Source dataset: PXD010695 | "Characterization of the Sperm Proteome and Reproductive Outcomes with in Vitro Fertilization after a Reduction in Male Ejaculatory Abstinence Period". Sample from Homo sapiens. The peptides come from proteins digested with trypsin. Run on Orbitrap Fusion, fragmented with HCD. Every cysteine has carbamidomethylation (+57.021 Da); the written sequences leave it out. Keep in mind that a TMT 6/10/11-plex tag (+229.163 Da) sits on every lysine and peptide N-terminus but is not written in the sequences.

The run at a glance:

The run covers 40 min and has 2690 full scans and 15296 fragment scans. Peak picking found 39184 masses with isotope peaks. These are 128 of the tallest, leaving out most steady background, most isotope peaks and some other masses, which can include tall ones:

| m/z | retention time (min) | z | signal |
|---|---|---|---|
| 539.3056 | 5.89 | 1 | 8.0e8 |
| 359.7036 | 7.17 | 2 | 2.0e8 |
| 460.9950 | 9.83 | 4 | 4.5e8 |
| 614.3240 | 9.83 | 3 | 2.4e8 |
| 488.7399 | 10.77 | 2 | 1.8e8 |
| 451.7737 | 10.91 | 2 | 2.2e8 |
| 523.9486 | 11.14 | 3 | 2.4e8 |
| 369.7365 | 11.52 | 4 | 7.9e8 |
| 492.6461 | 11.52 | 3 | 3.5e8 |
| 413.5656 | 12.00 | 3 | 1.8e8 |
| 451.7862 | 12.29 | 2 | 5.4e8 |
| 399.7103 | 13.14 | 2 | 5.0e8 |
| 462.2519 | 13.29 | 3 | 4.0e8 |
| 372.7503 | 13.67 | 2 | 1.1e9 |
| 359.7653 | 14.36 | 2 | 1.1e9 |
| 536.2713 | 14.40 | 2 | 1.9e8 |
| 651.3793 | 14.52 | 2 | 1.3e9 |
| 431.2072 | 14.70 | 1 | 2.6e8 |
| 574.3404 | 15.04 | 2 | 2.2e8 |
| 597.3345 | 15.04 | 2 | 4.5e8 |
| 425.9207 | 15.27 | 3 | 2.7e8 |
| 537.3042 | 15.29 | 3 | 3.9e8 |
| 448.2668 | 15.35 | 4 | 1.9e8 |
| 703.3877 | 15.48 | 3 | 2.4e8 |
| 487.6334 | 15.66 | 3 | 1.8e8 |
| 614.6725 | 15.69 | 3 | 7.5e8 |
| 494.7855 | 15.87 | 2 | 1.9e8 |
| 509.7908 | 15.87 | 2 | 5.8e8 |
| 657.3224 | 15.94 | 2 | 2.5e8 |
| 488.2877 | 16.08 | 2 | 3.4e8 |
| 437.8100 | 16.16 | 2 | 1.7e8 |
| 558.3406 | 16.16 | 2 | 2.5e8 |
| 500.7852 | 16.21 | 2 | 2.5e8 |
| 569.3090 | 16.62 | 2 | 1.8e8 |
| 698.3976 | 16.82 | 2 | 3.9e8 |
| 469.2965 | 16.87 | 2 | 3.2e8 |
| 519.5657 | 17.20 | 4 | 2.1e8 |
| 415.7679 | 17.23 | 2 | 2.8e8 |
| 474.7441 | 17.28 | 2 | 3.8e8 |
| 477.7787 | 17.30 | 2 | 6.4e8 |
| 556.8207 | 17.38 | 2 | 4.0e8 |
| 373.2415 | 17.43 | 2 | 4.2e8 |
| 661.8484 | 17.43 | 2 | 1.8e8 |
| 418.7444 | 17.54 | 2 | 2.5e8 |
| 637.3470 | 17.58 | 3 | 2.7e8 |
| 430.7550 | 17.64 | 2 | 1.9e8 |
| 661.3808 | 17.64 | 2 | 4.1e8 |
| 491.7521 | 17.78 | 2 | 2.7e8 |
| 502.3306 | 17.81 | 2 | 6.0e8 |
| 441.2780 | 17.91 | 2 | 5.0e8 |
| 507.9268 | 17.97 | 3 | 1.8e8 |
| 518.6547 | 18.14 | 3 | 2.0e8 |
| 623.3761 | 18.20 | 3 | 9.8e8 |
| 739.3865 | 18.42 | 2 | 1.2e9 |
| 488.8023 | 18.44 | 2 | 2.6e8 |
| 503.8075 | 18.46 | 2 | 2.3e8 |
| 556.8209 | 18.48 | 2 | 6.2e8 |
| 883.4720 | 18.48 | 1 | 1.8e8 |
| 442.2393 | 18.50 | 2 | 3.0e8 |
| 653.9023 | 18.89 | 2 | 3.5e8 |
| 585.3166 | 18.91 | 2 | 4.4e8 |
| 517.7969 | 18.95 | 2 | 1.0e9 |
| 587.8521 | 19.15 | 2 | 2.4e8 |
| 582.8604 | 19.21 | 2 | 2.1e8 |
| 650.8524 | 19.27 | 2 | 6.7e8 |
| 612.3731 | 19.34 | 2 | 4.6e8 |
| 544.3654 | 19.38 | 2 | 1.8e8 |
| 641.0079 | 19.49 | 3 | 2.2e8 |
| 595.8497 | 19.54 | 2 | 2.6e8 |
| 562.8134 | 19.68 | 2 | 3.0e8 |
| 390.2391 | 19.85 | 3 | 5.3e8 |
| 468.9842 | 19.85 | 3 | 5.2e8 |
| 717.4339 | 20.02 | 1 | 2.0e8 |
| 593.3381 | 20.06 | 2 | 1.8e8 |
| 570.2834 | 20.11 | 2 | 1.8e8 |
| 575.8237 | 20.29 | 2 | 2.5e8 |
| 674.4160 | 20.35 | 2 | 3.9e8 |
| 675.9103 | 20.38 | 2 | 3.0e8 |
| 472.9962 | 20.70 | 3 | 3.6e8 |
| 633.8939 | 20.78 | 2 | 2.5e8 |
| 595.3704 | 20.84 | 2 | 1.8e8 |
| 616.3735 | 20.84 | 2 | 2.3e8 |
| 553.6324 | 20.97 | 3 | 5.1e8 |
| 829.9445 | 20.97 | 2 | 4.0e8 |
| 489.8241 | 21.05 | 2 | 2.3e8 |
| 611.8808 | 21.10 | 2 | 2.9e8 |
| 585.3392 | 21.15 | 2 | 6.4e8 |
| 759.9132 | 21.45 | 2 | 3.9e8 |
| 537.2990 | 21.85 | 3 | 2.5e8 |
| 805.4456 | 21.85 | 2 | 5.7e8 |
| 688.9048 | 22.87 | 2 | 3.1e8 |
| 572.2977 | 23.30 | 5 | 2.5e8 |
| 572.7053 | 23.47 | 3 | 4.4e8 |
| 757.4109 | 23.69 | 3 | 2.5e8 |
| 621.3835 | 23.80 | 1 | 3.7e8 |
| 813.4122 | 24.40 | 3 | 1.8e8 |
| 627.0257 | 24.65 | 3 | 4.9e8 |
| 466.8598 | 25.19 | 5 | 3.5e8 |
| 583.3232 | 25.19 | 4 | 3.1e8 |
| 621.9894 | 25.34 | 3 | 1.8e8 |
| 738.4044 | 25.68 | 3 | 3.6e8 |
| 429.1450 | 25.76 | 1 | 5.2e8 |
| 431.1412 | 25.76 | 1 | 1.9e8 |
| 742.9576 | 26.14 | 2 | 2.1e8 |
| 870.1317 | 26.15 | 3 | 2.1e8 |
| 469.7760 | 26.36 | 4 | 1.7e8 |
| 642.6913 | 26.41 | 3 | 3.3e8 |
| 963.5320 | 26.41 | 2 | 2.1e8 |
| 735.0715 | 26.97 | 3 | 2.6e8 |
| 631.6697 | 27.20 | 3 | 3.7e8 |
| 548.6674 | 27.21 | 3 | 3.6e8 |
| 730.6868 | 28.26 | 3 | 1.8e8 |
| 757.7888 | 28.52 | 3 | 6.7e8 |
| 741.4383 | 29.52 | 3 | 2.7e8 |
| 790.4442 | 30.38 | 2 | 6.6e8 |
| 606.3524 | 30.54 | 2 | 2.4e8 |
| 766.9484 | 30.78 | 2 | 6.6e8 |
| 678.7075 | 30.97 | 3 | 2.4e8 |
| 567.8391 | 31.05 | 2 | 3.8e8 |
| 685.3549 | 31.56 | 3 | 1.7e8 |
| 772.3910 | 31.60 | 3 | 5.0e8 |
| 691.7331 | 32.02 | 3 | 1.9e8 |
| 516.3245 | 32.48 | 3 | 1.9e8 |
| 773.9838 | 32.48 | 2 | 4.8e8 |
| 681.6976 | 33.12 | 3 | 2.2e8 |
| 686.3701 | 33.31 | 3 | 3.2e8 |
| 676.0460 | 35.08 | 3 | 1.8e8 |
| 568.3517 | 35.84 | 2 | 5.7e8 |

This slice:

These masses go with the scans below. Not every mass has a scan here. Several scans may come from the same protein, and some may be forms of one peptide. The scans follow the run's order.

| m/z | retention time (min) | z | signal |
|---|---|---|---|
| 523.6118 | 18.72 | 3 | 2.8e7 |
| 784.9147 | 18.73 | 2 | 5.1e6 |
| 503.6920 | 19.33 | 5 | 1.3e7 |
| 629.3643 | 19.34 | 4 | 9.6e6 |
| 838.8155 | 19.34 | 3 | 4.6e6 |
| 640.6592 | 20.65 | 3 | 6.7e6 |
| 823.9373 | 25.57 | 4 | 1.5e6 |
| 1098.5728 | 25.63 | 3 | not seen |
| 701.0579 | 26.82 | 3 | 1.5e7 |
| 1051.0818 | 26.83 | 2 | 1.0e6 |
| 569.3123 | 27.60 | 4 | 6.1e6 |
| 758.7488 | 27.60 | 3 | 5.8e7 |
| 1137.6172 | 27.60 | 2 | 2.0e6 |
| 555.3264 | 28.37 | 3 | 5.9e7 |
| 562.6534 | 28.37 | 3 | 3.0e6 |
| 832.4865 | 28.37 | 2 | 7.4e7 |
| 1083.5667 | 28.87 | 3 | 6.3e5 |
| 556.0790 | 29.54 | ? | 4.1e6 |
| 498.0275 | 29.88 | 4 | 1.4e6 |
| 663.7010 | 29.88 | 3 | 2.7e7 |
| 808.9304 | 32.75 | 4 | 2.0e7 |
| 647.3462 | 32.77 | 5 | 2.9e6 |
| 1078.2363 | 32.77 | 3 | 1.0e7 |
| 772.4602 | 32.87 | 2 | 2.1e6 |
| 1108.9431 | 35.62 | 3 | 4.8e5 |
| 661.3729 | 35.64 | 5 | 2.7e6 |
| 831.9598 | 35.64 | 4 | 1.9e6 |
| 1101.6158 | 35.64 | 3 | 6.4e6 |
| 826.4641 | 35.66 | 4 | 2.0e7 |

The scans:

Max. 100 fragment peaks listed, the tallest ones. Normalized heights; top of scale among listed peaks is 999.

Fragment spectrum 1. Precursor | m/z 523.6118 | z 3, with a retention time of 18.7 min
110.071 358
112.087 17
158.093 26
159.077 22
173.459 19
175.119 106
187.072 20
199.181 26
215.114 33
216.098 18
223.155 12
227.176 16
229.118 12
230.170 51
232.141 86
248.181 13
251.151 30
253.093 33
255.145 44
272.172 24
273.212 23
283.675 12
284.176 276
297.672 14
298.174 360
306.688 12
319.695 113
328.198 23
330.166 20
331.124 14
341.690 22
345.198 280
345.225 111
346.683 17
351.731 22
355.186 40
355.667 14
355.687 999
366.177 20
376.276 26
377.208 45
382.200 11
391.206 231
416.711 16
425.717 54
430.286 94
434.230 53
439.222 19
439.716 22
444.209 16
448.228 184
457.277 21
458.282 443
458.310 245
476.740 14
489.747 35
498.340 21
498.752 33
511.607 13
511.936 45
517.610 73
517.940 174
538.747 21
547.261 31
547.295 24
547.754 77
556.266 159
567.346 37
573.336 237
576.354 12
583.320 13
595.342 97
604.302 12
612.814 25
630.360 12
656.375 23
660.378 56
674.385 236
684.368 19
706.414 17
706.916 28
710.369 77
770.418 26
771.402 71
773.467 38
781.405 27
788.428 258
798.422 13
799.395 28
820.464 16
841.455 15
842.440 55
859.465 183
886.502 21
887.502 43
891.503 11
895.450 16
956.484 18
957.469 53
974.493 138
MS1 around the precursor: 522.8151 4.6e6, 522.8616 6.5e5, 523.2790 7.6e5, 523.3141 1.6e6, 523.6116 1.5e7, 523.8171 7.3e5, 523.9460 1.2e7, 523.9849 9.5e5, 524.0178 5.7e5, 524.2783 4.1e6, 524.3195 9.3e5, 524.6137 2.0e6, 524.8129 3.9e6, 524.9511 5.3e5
Peak assignments: y1 +R 175.119 | y2 +G 232.141 | y3 +I 345.225 | y4 +L 458.310 | y5 +D 573.336 | y6 +T 674.385 | y7 +N 788.428 | y8 +A 859.465 | y9 +D 974.493 | b1 +D 345.198 | b2 +L 458.282 | b3 +H 595.342 | b3^2 298.174 | b4 +D 710.369 | b4^2 355.687 | b5 +A 781.405 | b5^2 391.206 | b6 +N 895.450 | b6^2 448.228 | b7^2 +T 498.752 | b8^2 +D 556.266 | b9^2 +L 612.814 | y1-NH3 158.093 | y2-NH3 215.114 | y3-NH3 328.198 | y6-H2O 656.375 | y7-H2O 770.418 | y7-NH3 771.402 | y8-H2O 841.455 | y8-NH3 842.440 | y9-H2O 956.484 | y9-NH3 957.469 | b4-H2O^2 346.683 | b5-H2O^2 382.200 | b6-H2O^2 439.222 | b6-NH3^2 439.716 | b7-H2O^2 489.747 | b8-H2O^2 547.261 | b8-NH3^2 547.754 | a2 430.286 | a3 567.346 | parent-H2O^3 517.610 | parent-NH3^3 517.940 | int. DA-CO 159.077 | int. DA 187.072 | int. LI-CO 199.181 | int. NT 216.098 | int. LH-CO 223.155 | int. LI 227.176 | int. DL 229.118 | int. LH 251.151 | int. HD 253.093 | int. TDL 330.166 | int. NTD 331.124 | int. LHD 366.177 | int. NTDL 444.209 | immonium H 110.071 | immonium R-NH3 112.087 | intact tag 230.170
Peptide call: DLHDANTDLIGR
Estimated confidence: 99%
Other possibilities: none found
Source protein: Monocarboxylate transporter 1 (SLC16A1, P53985)

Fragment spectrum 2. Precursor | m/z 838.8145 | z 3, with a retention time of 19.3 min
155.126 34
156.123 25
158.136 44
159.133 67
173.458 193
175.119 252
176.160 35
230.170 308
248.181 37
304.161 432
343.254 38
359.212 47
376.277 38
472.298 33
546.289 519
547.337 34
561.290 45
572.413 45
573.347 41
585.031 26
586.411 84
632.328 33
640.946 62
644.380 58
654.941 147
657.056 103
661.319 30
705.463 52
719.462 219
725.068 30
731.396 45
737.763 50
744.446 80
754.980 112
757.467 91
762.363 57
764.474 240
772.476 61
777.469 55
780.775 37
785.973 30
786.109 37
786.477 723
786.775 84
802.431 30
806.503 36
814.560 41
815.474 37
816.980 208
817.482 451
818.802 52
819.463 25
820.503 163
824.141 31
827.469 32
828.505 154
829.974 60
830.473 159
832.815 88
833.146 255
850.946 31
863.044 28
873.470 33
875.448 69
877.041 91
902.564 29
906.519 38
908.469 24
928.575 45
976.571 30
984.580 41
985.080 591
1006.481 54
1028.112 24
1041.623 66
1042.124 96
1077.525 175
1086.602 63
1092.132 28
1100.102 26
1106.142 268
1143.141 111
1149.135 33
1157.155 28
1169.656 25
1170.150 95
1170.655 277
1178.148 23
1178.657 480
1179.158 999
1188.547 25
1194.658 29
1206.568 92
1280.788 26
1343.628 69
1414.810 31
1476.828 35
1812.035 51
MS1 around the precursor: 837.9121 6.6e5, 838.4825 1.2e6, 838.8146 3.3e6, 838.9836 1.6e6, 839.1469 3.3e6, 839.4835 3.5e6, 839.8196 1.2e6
Peak assignments: y1 +R 175.119 | y2 +E 304.161 | y4 +LE 546.289 | y5 +D 661.319 | y6 +T 762.363 | y7 +I 875.448 | y8 +M 1006.481 | y9 +A 1077.525 | y10 +E 1206.568 | y11 +H 1343.628 | y12^2 +K 850.946 | y14^2 +KN 1086.602 | b1 +L 343.254 | b3 +KN 814.560 | b4^2 +K 586.411 | b5^2 +H 654.941 | b6^2 +E 719.462 | b7^2 +A 754.980 | b8^2 +M 820.503 | b9^2 +I 877.041 | b11^2 +TD 985.080 | b12^2 +L 1041.623 | b13^2 +E 1106.142 | b14^2 +E 1170.655 | y10-H2O 1188.547 | b11-NH3^2 976.571 | parent-H2O^3 832.815 | parent-NH3^3 833.146 | intact tag 230.170 | b12^2+i 1042.124
Peptide call: LKNKHEAMITDLEER
Estimated confidence: 99%
Other possibilities: none found
Source protein: Myosin-9 (MYH9, P35579)

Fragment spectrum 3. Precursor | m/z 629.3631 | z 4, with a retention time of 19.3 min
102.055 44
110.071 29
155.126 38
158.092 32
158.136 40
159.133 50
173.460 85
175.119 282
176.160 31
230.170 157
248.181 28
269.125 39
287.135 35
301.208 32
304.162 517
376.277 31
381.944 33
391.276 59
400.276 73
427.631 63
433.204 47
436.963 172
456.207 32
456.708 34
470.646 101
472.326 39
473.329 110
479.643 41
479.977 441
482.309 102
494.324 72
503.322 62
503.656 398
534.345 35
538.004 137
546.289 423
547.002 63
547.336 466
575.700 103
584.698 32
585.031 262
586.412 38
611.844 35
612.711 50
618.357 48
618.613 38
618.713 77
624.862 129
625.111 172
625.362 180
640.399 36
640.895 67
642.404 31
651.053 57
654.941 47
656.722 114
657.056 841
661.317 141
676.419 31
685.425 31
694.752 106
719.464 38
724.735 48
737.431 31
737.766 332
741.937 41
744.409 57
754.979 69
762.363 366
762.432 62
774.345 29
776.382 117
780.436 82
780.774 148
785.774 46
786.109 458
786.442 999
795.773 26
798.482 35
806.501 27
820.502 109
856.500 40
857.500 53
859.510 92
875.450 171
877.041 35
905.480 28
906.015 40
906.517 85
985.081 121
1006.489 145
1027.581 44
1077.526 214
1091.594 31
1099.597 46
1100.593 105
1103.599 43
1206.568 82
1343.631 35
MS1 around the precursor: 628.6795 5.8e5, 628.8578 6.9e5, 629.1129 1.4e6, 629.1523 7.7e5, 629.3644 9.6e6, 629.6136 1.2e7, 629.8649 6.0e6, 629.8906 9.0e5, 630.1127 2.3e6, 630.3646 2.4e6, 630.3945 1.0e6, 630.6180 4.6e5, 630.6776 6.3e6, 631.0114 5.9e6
The same neutral mass as scan 2, at another charge and at about the same time. Shared peaks include that scan's y4, y5, y6, y7, y8, y9, y10 and y11.
Peak assignments: y1 +R 175.119 | y2 +E 304.162 | y3 +E 433.204 | y4 +L 546.289 | y5 +D 661.317 | y6 +T 762.363 | y7 +I 875.450 | y8 +M 1006.489 | y9 +A 1077.526 | y10 +E 1206.568 | y11 +H 1343.631 | y14^3 +KNK 724.735 | b4^2 586.412 | b4^3 391.276 | b5^2 +H 654.941 | b5^3 436.963 | b6^2 +E 719.464 | b6^3 479.977 | b7^2 +A 754.979 | b7^3 503.656 | b8^2 +M 820.502 | b8^3 547.336 | b9^2 +I 877.041 | b9^3 585.031 | b10^3 +T 618.713 | b11^2 +D 985.081 | b11^3 657.056 | b12^3 +L 694.752 | b13^3 +E 737.766 | b14^3 +E 780.774 | y1-NH3 158.092 | y2-NH3 287.135 | parent-H2O^4 624.862 | parent-NH3^4 625.111 | immonium E 102.055 | immonium H 110.071 | intact tag 230.170 | parent-NH3^4+i 625.362
Peptide call: LKNKHEAMITDLEER
Estimated confidence: 99%
Other possibilities: none found
Source protein: Myosin-9 (MYH9, P35579)

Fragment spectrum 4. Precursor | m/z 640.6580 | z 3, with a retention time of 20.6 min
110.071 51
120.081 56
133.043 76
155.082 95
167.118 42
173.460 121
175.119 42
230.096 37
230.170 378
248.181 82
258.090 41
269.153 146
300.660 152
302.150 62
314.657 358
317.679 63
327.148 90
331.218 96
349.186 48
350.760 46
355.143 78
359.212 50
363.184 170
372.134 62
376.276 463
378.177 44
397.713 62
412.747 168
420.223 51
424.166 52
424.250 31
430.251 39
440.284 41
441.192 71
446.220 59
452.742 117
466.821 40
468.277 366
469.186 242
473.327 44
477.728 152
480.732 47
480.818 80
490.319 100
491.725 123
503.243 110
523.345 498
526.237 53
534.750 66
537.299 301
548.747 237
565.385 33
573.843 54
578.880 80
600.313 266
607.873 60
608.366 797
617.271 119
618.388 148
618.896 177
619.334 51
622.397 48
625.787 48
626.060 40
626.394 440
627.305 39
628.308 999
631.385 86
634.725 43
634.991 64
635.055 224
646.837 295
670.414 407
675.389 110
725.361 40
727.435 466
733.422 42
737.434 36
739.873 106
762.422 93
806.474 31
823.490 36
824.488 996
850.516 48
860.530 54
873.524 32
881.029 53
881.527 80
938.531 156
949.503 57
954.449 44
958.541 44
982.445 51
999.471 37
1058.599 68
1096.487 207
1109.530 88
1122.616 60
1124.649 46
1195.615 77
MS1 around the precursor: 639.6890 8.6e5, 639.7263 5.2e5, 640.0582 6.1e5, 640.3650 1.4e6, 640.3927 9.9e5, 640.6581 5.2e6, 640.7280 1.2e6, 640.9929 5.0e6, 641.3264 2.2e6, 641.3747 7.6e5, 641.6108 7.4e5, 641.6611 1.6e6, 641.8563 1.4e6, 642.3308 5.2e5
Peak assignments: y1 +K 376.276 | y2 +F 523.345 | y3 +F 670.414 | y4 +G 727.435 | y5 +P 824.488 | y5^2 412.747 | y6 +N 938.531 | y8 +PC 1195.615 | y9^2 +P 646.837 | b1 +T 331.218 | b2 +H 468.277 | b3 +C 628.308 | b3^2 314.657 | b4 +P 725.361 | b4^2 363.184 | b6 +PC 982.445 | b6^2 491.725 | b7 +N 1096.487 | b7^2 548.747 | b9^2 +PG 625.787 | b9-NH3^2 617.271 | a2 440.284 | a3 600.313 | a6 954.449 | parent-NH3^3 634.991 | int. PG 155.082 | int. CP-CO 230.096 | int. CP 258.090 | int. PGF 302.150 | int. CPP 355.143 | int. PCN 372.134 | int. PPCN 469.186 | immonium H 110.071 | immonium F 120.081 | immonium C(cam) 133.043 | intact tag 230.170
Peptide call: THCPPCNPGFFK
Estimated confidence: 99%
Other possibilities: none found
Source protein: Endosome/lysosome-associated apoptosis and autophagy regulator 1 (ELAPOR1, Q6UXG2)

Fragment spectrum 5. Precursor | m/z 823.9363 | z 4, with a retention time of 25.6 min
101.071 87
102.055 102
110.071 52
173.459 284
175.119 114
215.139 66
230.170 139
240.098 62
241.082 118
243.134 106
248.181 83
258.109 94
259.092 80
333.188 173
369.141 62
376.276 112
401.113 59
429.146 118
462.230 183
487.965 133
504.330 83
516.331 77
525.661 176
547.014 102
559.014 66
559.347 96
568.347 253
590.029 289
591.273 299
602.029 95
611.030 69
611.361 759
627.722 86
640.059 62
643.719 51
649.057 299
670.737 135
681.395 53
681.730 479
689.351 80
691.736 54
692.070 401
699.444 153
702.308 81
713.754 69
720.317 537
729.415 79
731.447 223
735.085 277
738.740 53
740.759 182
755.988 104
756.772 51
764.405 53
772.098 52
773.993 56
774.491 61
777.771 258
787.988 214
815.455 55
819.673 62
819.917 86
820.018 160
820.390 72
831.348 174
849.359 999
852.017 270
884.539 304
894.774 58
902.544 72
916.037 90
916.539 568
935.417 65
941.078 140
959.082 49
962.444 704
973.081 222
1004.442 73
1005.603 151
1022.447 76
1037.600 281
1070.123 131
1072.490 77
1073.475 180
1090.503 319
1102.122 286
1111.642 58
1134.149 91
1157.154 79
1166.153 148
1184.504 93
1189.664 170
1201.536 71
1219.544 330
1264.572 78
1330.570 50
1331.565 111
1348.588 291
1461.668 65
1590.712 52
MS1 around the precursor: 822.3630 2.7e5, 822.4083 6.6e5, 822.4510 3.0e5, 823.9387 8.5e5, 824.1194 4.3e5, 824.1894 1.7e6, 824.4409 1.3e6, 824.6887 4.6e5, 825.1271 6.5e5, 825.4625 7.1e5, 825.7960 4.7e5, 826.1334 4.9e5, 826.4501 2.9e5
Peak assignments: y1 +R 175.119 | y3 +SA 333.188 | y4 +E 462.230 | y5 +E 591.273 | y6 +E 720.317 | y7 +E 849.359 | y8 +L 962.444 | y9 +Q 1090.503 | y10 +E 1219.544 | y11 +E 1348.588 | y12 +L 1461.668 | y13 +E 1590.712 | b6^2 731.447 | b6^3 487.965 | b7^2 +I 787.988 | b7^3 525.661 | b8^2 +Q 852.017 | b8^3 568.347 | b9^2 +E 916.539 | b9^3 611.361 | b10^2 +L 973.081 | b10^3 649.057 | b11^2 +E 1037.600 | b11^3 692.070 | b12^2 +E 1102.122 | b12^3 735.085 | b13^2 +Q 1166.153 | b13^3 777.771 | y6-H2O 702.308 | y7-H2O 831.348 | y9-H2O 1072.490 | y9-NH3 1073.475 | y10-H2O 1201.536 | y11-H2O 1330.570 | y11-NH3 1331.565 | b13-H2O^2 1157.154 | int. EL-CO 215.139 | int. QE-H2O 240.098 | int. EE-H2O 241.082 | int. EL 243.134 | int. QE 258.109 | int. EE 259.092 | immonium Q 101.071 | immonium E 102.055 | intact tag 230.170
Peptide call: KKM[Oxidation]QQNIQELEEQLEEEESAR
Estimated confidence: 99%
Other possibilities: none found
Source protein: Myosin-9 (MYH9, P35579)

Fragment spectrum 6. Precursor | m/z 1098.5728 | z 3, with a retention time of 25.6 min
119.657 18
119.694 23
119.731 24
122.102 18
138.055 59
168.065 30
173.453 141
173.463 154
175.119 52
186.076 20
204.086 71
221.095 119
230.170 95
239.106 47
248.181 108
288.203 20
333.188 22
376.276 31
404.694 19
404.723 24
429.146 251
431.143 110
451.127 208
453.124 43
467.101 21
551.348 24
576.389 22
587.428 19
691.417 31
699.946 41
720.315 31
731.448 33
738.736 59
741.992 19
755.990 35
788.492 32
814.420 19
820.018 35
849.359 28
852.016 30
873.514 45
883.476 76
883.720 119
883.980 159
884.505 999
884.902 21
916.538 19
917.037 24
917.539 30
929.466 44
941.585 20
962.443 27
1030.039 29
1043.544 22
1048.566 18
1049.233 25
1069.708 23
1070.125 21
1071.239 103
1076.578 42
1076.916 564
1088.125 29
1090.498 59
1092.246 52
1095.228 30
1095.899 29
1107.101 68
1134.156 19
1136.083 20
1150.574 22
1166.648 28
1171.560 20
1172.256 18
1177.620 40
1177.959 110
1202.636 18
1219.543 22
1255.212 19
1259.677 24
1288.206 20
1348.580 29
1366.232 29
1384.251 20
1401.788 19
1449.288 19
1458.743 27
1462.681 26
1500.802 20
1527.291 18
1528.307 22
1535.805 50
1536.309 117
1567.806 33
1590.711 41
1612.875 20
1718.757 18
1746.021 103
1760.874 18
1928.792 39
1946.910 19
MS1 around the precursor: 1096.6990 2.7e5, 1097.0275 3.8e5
Peak assignments: y1 +R 175.119 | y3 +SA 333.188 | y6 +EEE 720.315 | y7 +E 849.359 | y8 +L 962.443 | y9 +Q 1090.498 | y10 +E 1219.543 | y11 +E 1348.580 | y13 +EL 1590.711 | y14 +Q 1718.757 | b1 +K 587.428 | b6^2 731.448 | b8^2 +IQ 852.016 | b9^2 +E 916.538 | parent-CH4SO^3 1076.916 | parent-H2O^3 1092.246 | intact tag 230.170 | b9^2+i 917.037 | b9^2+2i 917.539
Peptide call: KKM[Oxidation]QQNIQELEEQLEEEESAR via the M+1 peak
Estimated confidence: 60%
Other possibilities: KKM[Oxidation]QQN[Deamidated]IQELEEQLEEEESAR (10%); KKM[Oxidation]QQNIQ[Deamidated]ELEEQLEEEESAR (5%); another sequence or form (25%)
Source protein: Myosin-9 (MYH9, P35579), if the peptide is right

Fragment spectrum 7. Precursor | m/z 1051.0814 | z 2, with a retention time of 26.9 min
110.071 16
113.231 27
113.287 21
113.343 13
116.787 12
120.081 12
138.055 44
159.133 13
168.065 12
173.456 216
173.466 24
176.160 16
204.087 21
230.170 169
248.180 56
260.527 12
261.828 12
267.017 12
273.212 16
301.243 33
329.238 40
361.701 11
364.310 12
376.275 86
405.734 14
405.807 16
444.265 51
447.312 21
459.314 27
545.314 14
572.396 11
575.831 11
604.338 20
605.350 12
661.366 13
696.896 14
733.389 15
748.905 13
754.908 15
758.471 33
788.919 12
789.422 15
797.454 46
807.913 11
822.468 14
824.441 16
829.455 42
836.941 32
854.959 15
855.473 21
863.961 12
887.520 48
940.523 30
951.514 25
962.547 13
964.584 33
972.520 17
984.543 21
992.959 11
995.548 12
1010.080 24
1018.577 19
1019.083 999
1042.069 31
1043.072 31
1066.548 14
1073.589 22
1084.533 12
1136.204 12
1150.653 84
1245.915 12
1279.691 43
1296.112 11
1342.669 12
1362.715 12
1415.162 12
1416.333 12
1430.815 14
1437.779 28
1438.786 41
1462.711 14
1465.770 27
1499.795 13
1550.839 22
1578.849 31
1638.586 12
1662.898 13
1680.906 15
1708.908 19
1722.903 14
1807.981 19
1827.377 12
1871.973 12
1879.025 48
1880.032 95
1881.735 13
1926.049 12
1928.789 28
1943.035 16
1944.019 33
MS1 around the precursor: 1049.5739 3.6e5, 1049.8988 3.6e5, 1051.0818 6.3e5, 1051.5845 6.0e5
Peak assignments: y1 +K 376.275 | y4 +WLM[Oxidation] 822.468 | y5 +E 951.514 | y6 +D 1066.548 | y9^2 +YKA 829.455 | b1 +V 329.238 | b2 +D 444.265 | b4 +YK 964.584 | b6 +AD 1150.653 | b6^2 575.831 | b7 +E 1279.691 | b8 +W 1465.770 | b8^2 733.389 | b9 +L 1578.849 | y2-CH4SO 459.314 | y3-CH4SO 572.396 | y4-CH4SO 758.471 | y5-CH4SO 887.520 | y9-CH4SO^2 797.454 | a1 301.243 | a8 1437.779 | parent-CH4SO^2 1019.083 | parent-H2O^2 1042.069 | intact tag 230.170 | a8+i 1438.786
Peptide call: VDYKADEWLM[Oxidation]K
Estimated confidence: 99%
Other possibilities: none found
Source protein: Myosin-9 (MYH9, P35579) (or a close relative)

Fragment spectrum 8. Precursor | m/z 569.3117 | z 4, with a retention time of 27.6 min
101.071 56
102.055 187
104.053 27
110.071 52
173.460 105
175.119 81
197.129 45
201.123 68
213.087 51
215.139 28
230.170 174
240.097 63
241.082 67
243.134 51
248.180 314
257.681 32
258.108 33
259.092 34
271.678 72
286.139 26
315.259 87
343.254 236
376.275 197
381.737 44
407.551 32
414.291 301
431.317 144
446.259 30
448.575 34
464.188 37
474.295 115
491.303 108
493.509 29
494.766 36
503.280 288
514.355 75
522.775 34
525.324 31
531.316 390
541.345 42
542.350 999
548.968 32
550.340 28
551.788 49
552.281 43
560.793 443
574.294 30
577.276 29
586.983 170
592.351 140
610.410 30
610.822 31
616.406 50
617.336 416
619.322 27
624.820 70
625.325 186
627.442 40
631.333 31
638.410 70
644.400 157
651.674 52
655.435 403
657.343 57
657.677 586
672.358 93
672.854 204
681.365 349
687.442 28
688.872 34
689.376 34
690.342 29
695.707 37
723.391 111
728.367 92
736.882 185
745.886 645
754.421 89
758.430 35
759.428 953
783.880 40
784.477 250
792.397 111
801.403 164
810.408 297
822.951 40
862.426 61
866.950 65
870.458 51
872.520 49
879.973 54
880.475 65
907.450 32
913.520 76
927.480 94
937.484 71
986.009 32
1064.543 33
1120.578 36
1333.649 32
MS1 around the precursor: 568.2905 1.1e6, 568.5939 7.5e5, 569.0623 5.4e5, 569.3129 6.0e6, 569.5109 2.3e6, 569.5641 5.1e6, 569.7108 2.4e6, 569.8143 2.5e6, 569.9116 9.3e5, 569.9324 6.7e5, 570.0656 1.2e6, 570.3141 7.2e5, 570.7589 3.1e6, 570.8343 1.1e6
Peak assignments: y1 +R 175.119 | y4^2 +TKE 381.737 | y5^2 +E 446.259 | y6^2 +N 503.280 | y7 +D 1120.578 | y7^2 560.793 | y8^2 +L 617.336 | y9^2 +Q 681.365 | y10^2 +E 745.886 | y11^2 +E 810.408 | y12^2 +L 866.950 | b1 +I 343.254 | b2 +A 414.291 | b3 +Q 542.350 | b4 +L 655.435 | b5 +E 784.477 | b6 +E 913.520 | y6-NH3^2 494.766 | y7-H2O^2 551.788 | y7-NH3^2 552.281 | y9-H2O^2 672.358 | y9-NH3^2 672.854 | y10-H2O^2 736.882 | y11-H2O^2 801.403 | b3-NH3 525.324 | b4-NH3 638.410 | a1 315.259 | a3 514.355 | a4 627.442 | int. LE-CO 215.139 | int. EQ-H2O 240.097 | int. EE-H2O 241.082 | int. LE 243.134 | int. EQ 258.108 | int. EE 259.092 | immonium Q 101.071 | immonium E 102.055 | intact tag 230.170
Peptide call: IAQLEEQLDNETKER
Estimated confidence: 99%
Other possibilities: none found
Source protein: Myosin-9 (MYH9, P35579)

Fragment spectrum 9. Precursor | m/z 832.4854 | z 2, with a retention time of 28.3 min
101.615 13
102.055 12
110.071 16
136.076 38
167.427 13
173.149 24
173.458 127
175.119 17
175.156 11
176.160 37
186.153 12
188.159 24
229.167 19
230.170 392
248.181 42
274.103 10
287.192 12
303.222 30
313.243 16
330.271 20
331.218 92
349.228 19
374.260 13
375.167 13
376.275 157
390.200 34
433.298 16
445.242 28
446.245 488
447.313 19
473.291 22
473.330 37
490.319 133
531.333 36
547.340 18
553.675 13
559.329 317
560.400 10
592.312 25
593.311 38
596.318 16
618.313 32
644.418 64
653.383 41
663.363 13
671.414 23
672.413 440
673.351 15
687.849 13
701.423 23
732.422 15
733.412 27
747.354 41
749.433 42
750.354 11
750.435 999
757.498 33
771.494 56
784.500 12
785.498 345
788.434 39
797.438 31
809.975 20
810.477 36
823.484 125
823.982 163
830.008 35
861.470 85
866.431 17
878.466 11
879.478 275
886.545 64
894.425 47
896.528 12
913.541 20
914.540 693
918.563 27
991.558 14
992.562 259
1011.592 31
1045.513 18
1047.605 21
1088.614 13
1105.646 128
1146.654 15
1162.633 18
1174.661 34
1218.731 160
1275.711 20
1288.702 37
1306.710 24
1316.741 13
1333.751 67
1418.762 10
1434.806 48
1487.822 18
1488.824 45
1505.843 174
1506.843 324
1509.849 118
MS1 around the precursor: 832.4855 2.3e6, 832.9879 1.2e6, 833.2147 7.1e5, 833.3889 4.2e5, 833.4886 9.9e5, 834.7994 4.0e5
Peak assignments: y1 +K 376.275 | y2 +N 490.319 | y3 +Y 653.383 | y4 +P 750.435 | y5 +E 879.478 | y6 +L 992.562 | y7 +L 1105.646 | y8 +L 1218.731 | y9 +D 1333.751 | b1 +T 331.218 | b2 +D 446.245 | b3 +L 559.329 | b4 +L 672.413 | b5 +L 785.498 | b6 +E 914.540 | b7 +P 1011.592 | b8 +Y 1174.661 | b9 +N 1288.702 | y2-NH3 473.291 | y4-H2O 732.422 | y4-NH3 733.412 | y5-H2O 861.470 | y7-NH3 1088.614 | y9-NH3 1316.741 | b6-H2O 896.528 | a1 303.222 | a3 531.333 | a4 644.418 | a5 757.498 | a6 886.545 | parent-H2O^2 823.484 | parent-NH3^2 823.982 | int. PYN 375.167 | immonium E 102.055 | immonium Y 136.076 | intact tag 230.170
Peptide call: TDLLLEPYNK
Estimated confidence: 99%
Other possibilities: none found
Source protein: Myosin-9 (MYH9, P35579)

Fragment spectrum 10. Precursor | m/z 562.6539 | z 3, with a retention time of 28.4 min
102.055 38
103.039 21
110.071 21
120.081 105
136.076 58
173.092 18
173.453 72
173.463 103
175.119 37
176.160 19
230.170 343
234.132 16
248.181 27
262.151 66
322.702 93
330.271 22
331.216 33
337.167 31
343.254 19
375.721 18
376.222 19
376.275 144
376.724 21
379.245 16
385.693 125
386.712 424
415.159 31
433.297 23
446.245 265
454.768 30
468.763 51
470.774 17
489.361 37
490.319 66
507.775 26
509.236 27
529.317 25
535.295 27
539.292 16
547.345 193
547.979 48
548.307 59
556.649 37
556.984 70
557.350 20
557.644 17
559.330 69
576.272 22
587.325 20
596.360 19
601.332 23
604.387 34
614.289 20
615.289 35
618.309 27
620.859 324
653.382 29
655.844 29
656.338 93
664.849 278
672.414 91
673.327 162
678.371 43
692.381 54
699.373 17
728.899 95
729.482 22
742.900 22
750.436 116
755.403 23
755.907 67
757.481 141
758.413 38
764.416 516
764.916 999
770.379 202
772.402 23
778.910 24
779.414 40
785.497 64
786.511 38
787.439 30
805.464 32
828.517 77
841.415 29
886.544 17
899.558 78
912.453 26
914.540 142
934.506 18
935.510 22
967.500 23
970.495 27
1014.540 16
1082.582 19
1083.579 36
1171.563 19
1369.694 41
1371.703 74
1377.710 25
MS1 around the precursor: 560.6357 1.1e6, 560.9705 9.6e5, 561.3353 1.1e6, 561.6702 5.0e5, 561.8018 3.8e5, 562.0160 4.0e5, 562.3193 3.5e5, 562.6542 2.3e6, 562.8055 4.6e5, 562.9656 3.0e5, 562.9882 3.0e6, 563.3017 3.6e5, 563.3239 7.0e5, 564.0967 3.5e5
Compared with scan 9, this peptide measures about 21.98 Da heavier. The peaks in common include scan 9's b2, b3, b4, b5, y1, y2, y3 and y4. Moved by the same mass: that scan's y6 to 1014.540.
Peak assignments: y1 +K 376.275 | y2 +N 490.319 | y3 +Y 653.382 | y4 +P 750.436 | y4^2 375.721 | y6 +LE[Cation:Na] 1014.540 | y6^2 507.775 | y8^2 +LL 620.859 | y9^2 +D 678.371 | b1 +T 331.216 | b2 +D 446.245 | b3 +L 559.330 | b4 +L 672.414 | b5 +L 785.497 | parent-H2O^3 556.649 | parent-NH3^3 556.984 | immonium Y 136.076 | intact tag 230.170
Peptide call: TDLLLEPYNK and a sodium ion in place of a proton (+21.982 Da), position not fixed by the fragments
Estimated confidence: 90%
Other possibilities: none found
Source protein: Myosin-9 (MYH9, P35579)

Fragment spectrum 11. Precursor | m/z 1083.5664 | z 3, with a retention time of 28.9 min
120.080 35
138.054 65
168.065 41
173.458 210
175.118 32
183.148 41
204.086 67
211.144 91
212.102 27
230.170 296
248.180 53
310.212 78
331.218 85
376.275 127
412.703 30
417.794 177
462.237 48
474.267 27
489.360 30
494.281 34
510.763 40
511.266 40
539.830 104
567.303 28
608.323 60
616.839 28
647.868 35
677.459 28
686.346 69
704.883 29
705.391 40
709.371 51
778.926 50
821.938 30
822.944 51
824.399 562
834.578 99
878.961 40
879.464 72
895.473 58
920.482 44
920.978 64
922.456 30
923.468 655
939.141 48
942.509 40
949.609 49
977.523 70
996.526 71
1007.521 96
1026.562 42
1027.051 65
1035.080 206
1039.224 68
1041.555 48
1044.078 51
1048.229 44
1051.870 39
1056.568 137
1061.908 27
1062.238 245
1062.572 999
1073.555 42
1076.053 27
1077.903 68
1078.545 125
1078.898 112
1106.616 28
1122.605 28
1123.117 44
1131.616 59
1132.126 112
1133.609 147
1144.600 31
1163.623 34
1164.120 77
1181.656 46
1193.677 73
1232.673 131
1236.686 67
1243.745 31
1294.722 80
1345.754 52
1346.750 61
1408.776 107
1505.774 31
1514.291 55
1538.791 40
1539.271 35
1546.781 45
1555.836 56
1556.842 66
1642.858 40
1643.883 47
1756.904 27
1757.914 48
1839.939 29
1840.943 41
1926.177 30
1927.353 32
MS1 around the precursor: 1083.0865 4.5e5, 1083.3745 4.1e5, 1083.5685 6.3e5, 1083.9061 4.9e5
Peak assignments: y1 +K 376.275 | y3 +TK 834.578 | y3^2 417.794 | y4 +D 949.609 | y5^2 +E 539.830 | y6 +D 1193.677 | y7 +T 1294.722 | y7^2 647.868 | y8 +N 1408.776 | y8^2 704.883 | y9 +F 1555.836 | y10 +S 1642.858 | y10^2 821.938 | y11 +N 1756.904 | y11^2 878.961 | y16^2 1163.623 | b1 +T 331.218 | b2 +Y 494.281 | b3 +N 608.323 | b4 +T 709.371 | b5 +D 824.399 | b6 +V 923.468 | b8 +PL 1133.609 | b9 +V 1232.673 | b10 +L 1345.754 | b14 1840.943 | y12-CH4SO 1839.939 | y16-CH4SO^2 1131.616 | a6 895.473 | parent-CH4SO^3 1062.238 | parent-NH3^3 1077.903 | int. VPL 310.212 | immonium F 120.080 | intact tag 230.170 | y8^2+i 705.391 | y11^2+i 879.464 | y16-CH4SO^2+i 1132.126 | y16^2+i 1164.120 | b10+i 1346.750 | y9+i 1556.842 | y11+i 1757.914
Peptide call: TYNTDVPLVLM[Oxidation]NSFNTDEDTKK
Estimated confidence: 99%
Other possibilities: none found
Source protein: UTP--glucose-1-phosphate uridylyltransferase (UGP2, Q16851)

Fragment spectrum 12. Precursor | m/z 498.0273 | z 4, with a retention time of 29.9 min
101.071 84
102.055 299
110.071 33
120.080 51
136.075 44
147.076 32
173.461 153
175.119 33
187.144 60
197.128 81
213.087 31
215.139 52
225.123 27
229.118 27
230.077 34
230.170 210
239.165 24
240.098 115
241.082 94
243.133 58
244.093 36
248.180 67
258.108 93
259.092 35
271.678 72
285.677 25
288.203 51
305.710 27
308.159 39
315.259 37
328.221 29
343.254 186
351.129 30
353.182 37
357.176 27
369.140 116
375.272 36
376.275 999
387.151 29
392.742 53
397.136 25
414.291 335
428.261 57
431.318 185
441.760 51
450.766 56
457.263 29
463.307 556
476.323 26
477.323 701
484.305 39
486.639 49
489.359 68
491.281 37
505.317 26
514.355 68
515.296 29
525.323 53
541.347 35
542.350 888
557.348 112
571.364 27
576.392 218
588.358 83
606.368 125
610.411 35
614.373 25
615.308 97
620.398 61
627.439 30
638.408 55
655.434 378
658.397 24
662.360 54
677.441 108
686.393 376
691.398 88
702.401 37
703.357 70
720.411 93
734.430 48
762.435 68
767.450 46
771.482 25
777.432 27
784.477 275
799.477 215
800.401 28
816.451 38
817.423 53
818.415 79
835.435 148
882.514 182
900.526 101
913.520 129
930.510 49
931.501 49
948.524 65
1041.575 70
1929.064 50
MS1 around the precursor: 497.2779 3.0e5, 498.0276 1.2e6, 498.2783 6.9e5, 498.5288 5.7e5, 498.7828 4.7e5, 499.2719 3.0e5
Against scan 8, this peptide measures about 285.14 Da lighter. Shared peaks include scan 8's b1, b2, b3, b4, b5 and b6. Moved by the same mass, divided by the ion's charge: that scan's y4^2 to 239.165 (y2^2 here), y7 to 835.435 (y5 here).
Peak assignments: y1 +K 376.275 | y2 +T 477.323 | y2^2 239.165 | y3 +E 606.368 | y4 +N 720.411 | y5 +D 835.435 | y6 +L 948.524 | b1 +I 343.254 | b2 +A 414.291 | b3 +Q 542.350 | b4 +L 655.434 | b5 +E 784.477 | b6 +E 913.520 | b7 +Q 1041.575 | y3-H2O 588.358 | y4-H2O 702.401 | y5-H2O 817.423 | y5-NH3 818.415 | y6-H2O 930.510 | y6-NH3 931.501 | b3-NH3 525.323 | b4-NH3 638.408 | b5-NH3 767.450 | a1 315.259 | a3 514.355 | a4 627.439 | int. LE-CO 215.139 | int. LE-H2O 225.123 | int. LD 229.118 | int. DN 230.077 | int. EQ-H2O 240.098 | int. EE-H2O 241.082 | int. LE 243.133 | int. NE 244.093 | int. EQ 258.108 | int. EE 259.092 | int. QLD 357.176 | int. EEQ-H2O 369.140 | int. EEQ 387.151 | immonium Q 101.071 | immonium E 102.055 | intact tag 230.170
Peptide call: IAQLEEQLDNETK
Estimated confidence: 99%
Other possibilities: none found
Source protein: Myosin-9 (MYH9, P35579)
Likely also present: VLDELTLTK, charge 3, m/z 497.31; its peaks: b3 557.348 | b4 686.393 | b5 799.477 | b6 900.526

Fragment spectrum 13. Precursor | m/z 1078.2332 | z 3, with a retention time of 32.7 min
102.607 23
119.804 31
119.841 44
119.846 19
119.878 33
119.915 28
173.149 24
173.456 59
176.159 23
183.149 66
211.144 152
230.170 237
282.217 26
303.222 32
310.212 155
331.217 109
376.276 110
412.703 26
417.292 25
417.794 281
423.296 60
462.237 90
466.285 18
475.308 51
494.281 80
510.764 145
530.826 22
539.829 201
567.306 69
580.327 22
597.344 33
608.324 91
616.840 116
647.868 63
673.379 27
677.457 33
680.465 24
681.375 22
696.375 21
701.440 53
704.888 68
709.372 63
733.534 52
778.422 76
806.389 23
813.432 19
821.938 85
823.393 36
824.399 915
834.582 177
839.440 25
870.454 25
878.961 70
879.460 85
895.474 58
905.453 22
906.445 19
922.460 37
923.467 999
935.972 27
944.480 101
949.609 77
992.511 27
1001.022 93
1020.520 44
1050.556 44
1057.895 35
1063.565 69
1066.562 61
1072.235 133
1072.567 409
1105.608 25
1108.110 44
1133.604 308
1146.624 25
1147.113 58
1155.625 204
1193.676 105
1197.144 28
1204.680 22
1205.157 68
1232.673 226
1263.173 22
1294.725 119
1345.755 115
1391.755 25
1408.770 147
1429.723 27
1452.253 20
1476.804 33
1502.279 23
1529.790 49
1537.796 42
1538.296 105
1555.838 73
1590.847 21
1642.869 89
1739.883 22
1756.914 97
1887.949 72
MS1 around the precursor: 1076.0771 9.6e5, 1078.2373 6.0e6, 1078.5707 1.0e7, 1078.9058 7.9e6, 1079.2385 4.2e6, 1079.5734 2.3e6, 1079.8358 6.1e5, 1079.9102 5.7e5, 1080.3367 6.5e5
Compared with scan 11, this peptide measures about 16.00 Da lighter. The peaks in common include scan 11's y7^2, y8, y8^2, y9, y10, y10^2, y11 and y11^2. Moved by the same mass, divided by the ion's charge: that scan's y16^2 to 1155.625.
Peak assignments: y1 +K 376.276 | y2 +K 733.534 | y3 +T 834.582 | y3^2 417.794 | y4 +D 949.609 | y4^2 475.308 | y5^2 +E 539.829 | y6 +D 1193.676 | y6^2 597.344 | y7 +T 1294.725 | y7^2 647.868 | y8 +N 1408.770 | y8^2 704.888 | y9 +F 1555.838 | y9^2 778.422 | y10 +S 1642.869 | y10^2 821.938 | y11 +N 1756.914 | y11^2 878.961 | y12 +M 1887.949 | y12^2 944.480 | y13^2 +L 1001.022 | y14^2 +V 1050.556 | y16^2 +PL 1155.625 | y17^2 +V 1205.157 | b1 +T 331.217 | b2 +Y 494.281 | b3 +N 608.324 | b4 +T 709.372 | b5 +D 824.399 | b6 +V 923.467 | b7 +P 1020.520 | b8 +L 1133.604 | b9 +V 1232.673 | b10 +L 1345.755 | b11 +M 1476.804 | b12 +N 1590.847 | y5-H2O^2 530.826 | y8-NH3^2 696.375 | y10-NH3^2 813.432 | y11-NH3 1739.883 | y11-NH3^2 870.454 | y12-NH3^2 935.972 | y13-NH3^2 992.511 | y16-H2O^2 1146.624 | y16-NH3^2 1147.113 | b5-H2O 806.389 | b6-H2O 905.453 | b6-NH3 906.445 | a1 303.222 | a2 466.285 | a3 580.327 | a4 681.375 | a6 895.474 | a8 1105.608 | a9 1204.680 | parent-H2O^3 1072.235 | parent-NH3^3 1072.567 | int. PL-CO 183.149 | int. PL 211.144 | int. VPL 310.212 | int. PLVL 423.296 | intact tag 230.170 | y11^2+i 879.460
Peptide call: TYNTDVPLVLMNSFNTDEDTKK
Estimated confidence: 99%
Other possibilities: none found
Source protein: UTP--glucose-1-phosphate uridylyltransferase (UGP2, Q16851)

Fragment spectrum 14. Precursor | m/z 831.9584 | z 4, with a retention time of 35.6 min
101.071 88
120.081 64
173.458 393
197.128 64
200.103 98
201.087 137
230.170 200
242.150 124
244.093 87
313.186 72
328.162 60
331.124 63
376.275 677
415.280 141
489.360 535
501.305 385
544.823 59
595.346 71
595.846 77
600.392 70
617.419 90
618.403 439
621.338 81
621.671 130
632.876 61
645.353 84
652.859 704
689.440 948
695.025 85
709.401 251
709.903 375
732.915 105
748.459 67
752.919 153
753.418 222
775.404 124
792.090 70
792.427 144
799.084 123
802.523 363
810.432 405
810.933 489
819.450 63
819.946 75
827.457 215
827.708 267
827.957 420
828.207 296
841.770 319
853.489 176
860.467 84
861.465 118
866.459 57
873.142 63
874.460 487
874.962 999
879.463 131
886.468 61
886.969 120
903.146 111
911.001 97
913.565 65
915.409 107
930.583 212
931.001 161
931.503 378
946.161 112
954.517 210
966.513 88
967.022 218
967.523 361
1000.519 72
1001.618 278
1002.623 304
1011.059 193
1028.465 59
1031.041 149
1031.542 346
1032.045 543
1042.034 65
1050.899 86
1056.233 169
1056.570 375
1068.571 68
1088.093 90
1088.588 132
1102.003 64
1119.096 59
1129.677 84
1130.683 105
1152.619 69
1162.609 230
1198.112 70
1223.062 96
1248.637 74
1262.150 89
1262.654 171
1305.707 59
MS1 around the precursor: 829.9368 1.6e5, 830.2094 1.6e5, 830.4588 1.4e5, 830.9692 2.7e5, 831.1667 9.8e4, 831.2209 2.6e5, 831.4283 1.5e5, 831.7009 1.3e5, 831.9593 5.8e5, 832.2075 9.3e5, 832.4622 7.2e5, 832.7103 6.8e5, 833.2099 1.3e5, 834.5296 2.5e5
Peak assignments: y1 +K 376.275 | y2 +L 489.360 | y3 +E 618.403 | y4 +A 689.440 | y5 +I 802.523 | y6 +Q 930.583 | y8 +QA 1129.677 | y11^2 +AE[Cation:Na]L 732.915 | y13^2 +QI 853.489 | y14^2 +D 911.001 | y15^2 +S 954.517 | y16^2 +L 1011.059 | y17^2 +D 1068.571 | y18^2 +T 1119.096 | y21^2 +GDS 1248.637 | b3^2 +KLE 415.280 | b5^2 +GD 501.305 | b6^2 +S 544.823 | b7^2 +T 595.346 | b8^2 +D 652.859 | b9^2 +L 709.401 | b10^2 +S 752.919 | b11^2 +D 810.432 | b12^2 +Q 874.460 | b13^2 +I 931.001 | b14^2 +A 966.513 | b15^2 +E[Cation:Na] 1042.034 | b17^2 +LQ 1162.609 | b18^2 +A 1198.112 | b19^2 +Q 1262.150 | y3-H2O 600.392 | parent-H2O^4 827.457 | parent-NH3^4 827.708 | int. QA 200.103 | int. AE 201.087 | int. QI 242.150 | int. DQ 244.093 | int. QIA 313.186 | int. QAQ 328.162 | int. SDQ 331.124 | immonium Q 101.071 | intact tag 230.170 | b7^2+i 595.846 | b9^2+i 709.903 | b10^2+i 753.418 | b11^2+i 810.933 | parent-NH3^4+i 827.957 | parent-NH3^4+2i 828.207 | b12^2+i 874.962 | y8+i 1130.683 | b19^2+i 1262.654
Peptide call: KLEGDSTDLSDQIAELQAQIAELK plus a sodium ion in place of a proton (+21.982 Da), site not determined
Estimated confidence: 90%
Other possibilities: none found
Source protein: Myosin-9 (MYH9, P35579)

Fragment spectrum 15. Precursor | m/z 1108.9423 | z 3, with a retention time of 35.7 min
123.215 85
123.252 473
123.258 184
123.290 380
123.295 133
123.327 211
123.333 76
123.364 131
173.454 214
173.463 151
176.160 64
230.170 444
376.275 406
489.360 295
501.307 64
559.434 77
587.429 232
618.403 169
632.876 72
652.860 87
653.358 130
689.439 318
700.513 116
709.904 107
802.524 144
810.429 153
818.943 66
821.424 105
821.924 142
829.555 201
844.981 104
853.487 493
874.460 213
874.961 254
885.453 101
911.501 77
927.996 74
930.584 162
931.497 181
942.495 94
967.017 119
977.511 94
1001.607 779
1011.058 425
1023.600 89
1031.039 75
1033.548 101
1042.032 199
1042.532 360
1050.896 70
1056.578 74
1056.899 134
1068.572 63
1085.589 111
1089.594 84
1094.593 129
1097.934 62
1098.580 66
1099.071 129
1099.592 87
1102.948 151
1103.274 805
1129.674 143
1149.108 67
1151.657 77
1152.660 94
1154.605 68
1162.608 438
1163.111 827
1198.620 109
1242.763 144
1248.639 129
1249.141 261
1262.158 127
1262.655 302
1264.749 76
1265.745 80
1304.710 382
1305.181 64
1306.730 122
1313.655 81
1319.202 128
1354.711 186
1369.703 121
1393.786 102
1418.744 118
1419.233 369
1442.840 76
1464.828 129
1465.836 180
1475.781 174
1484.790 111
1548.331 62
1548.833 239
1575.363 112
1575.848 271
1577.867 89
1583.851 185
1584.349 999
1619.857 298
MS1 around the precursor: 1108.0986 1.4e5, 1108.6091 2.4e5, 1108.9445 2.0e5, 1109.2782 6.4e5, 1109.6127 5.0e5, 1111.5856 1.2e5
The same neutral mass as scan 14, in a different charge state and at about the same time. Recurring here: that scan's y4, y5, y6, y8, y13^2, y16^2, y17^2 and y21^2.
Peak assignments: y1 +K 376.275 | y2 +L 489.360 | y3 +E 618.403 | y4 +A 689.439 | y5 +I 802.524 | y6 +Q 930.584 | y8 +QA 1129.674 | y9 +L 1242.763 | y10 +E[Cation:Na] 1393.786 | y11 +A 1464.828 | y13^2 +QI 853.487 | y16^2 +LSD 1011.058 | y17^2 +D 1068.572 | y21^2 1248.639 | y23^2 +LE 1369.703 | b1 +K 587.429 | b2 +L 700.513 | b3 +E 829.555 | b5 +GD 1001.607 | b5^2 501.307 | b8 +STD 1304.710 | b8^2 652.860 | b11 +LSD 1619.857 | b11^2 810.429 | b12^2 +Q 874.460 | b15^2 +IAE[Cation:Na] 1042.032 | b16^2 +L 1098.580 | b17^2 +Q 1162.608 | b19^2 +AQ 1262.158 | b22^2 +IAE 1418.744 | y13-NH3^2 844.981 | a1 559.434 | parent-H2O^3 1102.948 | parent-NH3^3 1103.274 | intact tag 230.170 | b8^2+i 653.358 | b12^2+i 874.961 | b15^2+i 1042.532 | b17^2+i 1163.111 | y21^2+i 1249.141 | b19^2+i 1262.655 | y11+i 1465.836
Peptide call: KLEGDSTDLSDQIAELQAQIAELK + a sodium ion in place of a proton (+21.982 Da) (site open)
Estimated confidence: 90%
Other possibilities: none found
Source protein: Myosin-9 (MYH9, P35579)

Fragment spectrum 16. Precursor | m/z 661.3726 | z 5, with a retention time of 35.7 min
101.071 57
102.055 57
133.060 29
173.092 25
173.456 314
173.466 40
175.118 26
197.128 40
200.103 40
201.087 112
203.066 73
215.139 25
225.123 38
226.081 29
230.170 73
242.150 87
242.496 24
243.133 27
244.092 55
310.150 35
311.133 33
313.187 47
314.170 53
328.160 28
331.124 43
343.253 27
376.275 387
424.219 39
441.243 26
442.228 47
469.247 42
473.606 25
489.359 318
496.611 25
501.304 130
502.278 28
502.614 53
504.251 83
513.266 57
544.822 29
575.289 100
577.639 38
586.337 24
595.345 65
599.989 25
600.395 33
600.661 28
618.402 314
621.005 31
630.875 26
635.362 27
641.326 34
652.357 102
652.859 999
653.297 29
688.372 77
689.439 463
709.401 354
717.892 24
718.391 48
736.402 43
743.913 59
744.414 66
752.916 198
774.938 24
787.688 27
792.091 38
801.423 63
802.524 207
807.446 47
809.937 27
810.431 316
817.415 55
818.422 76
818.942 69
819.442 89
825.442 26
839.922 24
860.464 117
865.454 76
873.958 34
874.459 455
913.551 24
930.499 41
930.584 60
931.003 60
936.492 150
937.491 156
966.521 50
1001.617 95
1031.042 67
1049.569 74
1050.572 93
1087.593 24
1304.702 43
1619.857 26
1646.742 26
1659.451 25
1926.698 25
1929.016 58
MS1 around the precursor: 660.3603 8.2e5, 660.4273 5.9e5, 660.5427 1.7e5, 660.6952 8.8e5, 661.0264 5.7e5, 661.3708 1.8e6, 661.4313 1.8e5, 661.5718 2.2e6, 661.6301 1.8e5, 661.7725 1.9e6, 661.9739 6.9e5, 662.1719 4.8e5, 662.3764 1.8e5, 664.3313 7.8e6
Against scan 14, this peptide measures about 21.98 Da lighter. Recurring here: scan 14's b13^2, b14^2, y1, y2, y3, y4, y5 and y6. Shifted by that mass, divided by the ion's charge: that scan's b15^2 to 1031.042.
Peak assignments: y1 +K 376.275 | y2 +L 489.359 | y3 +E 618.402 | y4 +A 689.439 | y5 +I 802.524 | y6 +Q 930.584 | b5^2 501.304 | b6^2 +S 544.822 | b7^2 +T 595.345 | b8 +D 1304.702 | b8^2 652.859 | b9^2 +L 709.401 | b10^2 +S 752.916 | b11 +D 1619.857 | b11^2 810.431 | b12^2 +Q 874.459 | b13^2 +I 931.003 | b14^2 +A 966.521 | b15^2 +E 1031.042 | b16^2 +L 1087.593 | y3-H2O 600.395 | y6-NH3 913.551 | b7-H2O^2 586.337 | b10-H2O^2 743.913 | b11-H2O^2 801.423 | b12-H2O^2 865.454 | int. AE-CO 173.092 | int. QA 200.103 | int. AE 201.087 | int. DS 203.066 | int. LE-CO 215.139 | int. LE-H2O 225.123 | int. QI 242.150 | int. LE 243.133 | int. DQ 244.092 | int. QIA 313.187 | int. IAE 314.170 | int. QAQ 328.160 | int. SDQ 331.124 | int. LQAQ 441.243 | int. QIAE 442.228 | immonium Q 101.071 | immonium E 102.055 | intact tag 230.170 | b10-H2O^2+i 744.414
Peptide call: KLEGDSTDLSDQIAELQAQIAELK
Estimated confidence: 99%
Other possibilities: none found
Source protein: Myosin-9 (MYH9, P35579)

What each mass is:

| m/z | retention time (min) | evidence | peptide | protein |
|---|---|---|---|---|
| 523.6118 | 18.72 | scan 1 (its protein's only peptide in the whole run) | DLHDANTDLIGR | SLC16A1 (rests on one peptide) |
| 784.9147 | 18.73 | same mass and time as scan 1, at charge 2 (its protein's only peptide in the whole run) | DLHDANTDLIGR | SLC16A1 (rests on one peptide) |
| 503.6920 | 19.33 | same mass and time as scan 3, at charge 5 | LKNKHEAMITDLEER | MYH9 |
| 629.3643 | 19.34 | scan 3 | LKNKHEAMITDLEER | MYH9 |
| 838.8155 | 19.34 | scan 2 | LKNKHEAMITDLEER | MYH9 |
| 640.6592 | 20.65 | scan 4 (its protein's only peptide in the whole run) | THCPPCNPGFFK | ELAPOR1 (rests on one peptide) |
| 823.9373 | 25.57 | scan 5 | KKM[Oxidation]QQNIQELEEQLEEEESAR | MYH9 |
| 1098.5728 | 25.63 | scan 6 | KKM[Oxidation]QQNIQELEEQLEEEESAR via the M+1 peak (uncertain) | MYH9, if the peptide is right |
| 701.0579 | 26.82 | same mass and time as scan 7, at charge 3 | VDYKADEWLM[Oxidation]K | MYH9 (or a close relative) |
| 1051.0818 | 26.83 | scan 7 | VDYKADEWLM[Oxidation]K | MYH9 (or a close relative) |
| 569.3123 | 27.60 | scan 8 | IAQLEEQLDNETKER | MYH9 |
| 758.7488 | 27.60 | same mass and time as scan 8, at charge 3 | IAQLEEQLDNETKER | MYH9 |
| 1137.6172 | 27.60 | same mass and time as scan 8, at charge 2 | IAQLEEQLDNETKER | MYH9 |
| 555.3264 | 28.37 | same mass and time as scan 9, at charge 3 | TDLLLEPYNK | MYH9 |
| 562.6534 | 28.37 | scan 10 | TDLLLEPYNK with a sodium ion in place of a proton (+21.982 Da) (unlocalised) | MYH9 |
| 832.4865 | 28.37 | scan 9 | TDLLLEPYNK | MYH9 |
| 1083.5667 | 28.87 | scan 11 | TYNTDVPLVLM[Oxidation]NSFNTDEDTKK | UGP2 |
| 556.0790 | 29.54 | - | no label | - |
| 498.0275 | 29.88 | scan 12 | IAQLEEQLDNETK | MYH9 |
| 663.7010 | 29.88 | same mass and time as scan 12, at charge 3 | IAQLEEQLDNETK | MYH9 |
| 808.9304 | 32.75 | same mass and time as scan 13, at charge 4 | TYNTDVPLVLMNSFNTDEDTKK | UGP2 |
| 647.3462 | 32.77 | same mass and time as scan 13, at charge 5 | TYNTDVPLVLMNSFNTDEDTKK | UGP2 |
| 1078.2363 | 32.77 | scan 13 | TYNTDVPLVLMNSFNTDEDTKK | UGP2 |
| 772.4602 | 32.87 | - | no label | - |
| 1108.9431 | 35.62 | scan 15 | KLEGDSTDLSDQIAELQAQIAELK, carrying a sodium ion in place of a proton (+21.982 Da) at an undetermined site | MYH9 |
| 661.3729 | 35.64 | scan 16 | KLEGDSTDLSDQIAELQAQIAELK | MYH9 |
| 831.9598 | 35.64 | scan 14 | KLEGDSTDLSDQIAELQAQIAELK, carrying a sodium ion in place of a proton (+21.982 Da) at an undetermined site | MYH9 |
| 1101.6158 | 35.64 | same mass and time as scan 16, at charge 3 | KLEGDSTDLSDQIAELQAQIAELK | MYH9 |
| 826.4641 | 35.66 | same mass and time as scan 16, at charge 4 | KLEGDSTDLSDQIAELQAQIAELK | MYH9 |

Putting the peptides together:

- Scans 2, 3, 5, 7, 8, 9, 10, 12, 14, 15 and 16: 7 peptides of Myosin-9 (MYH9, P35579). These scans cover residues 290-299, 577-587, 939-959, 1021-1035, 1052-1075 and 1816-1830 of its 1960 residues. 1 of the peptides could also come from a close relative. Scan 6 may belong here too.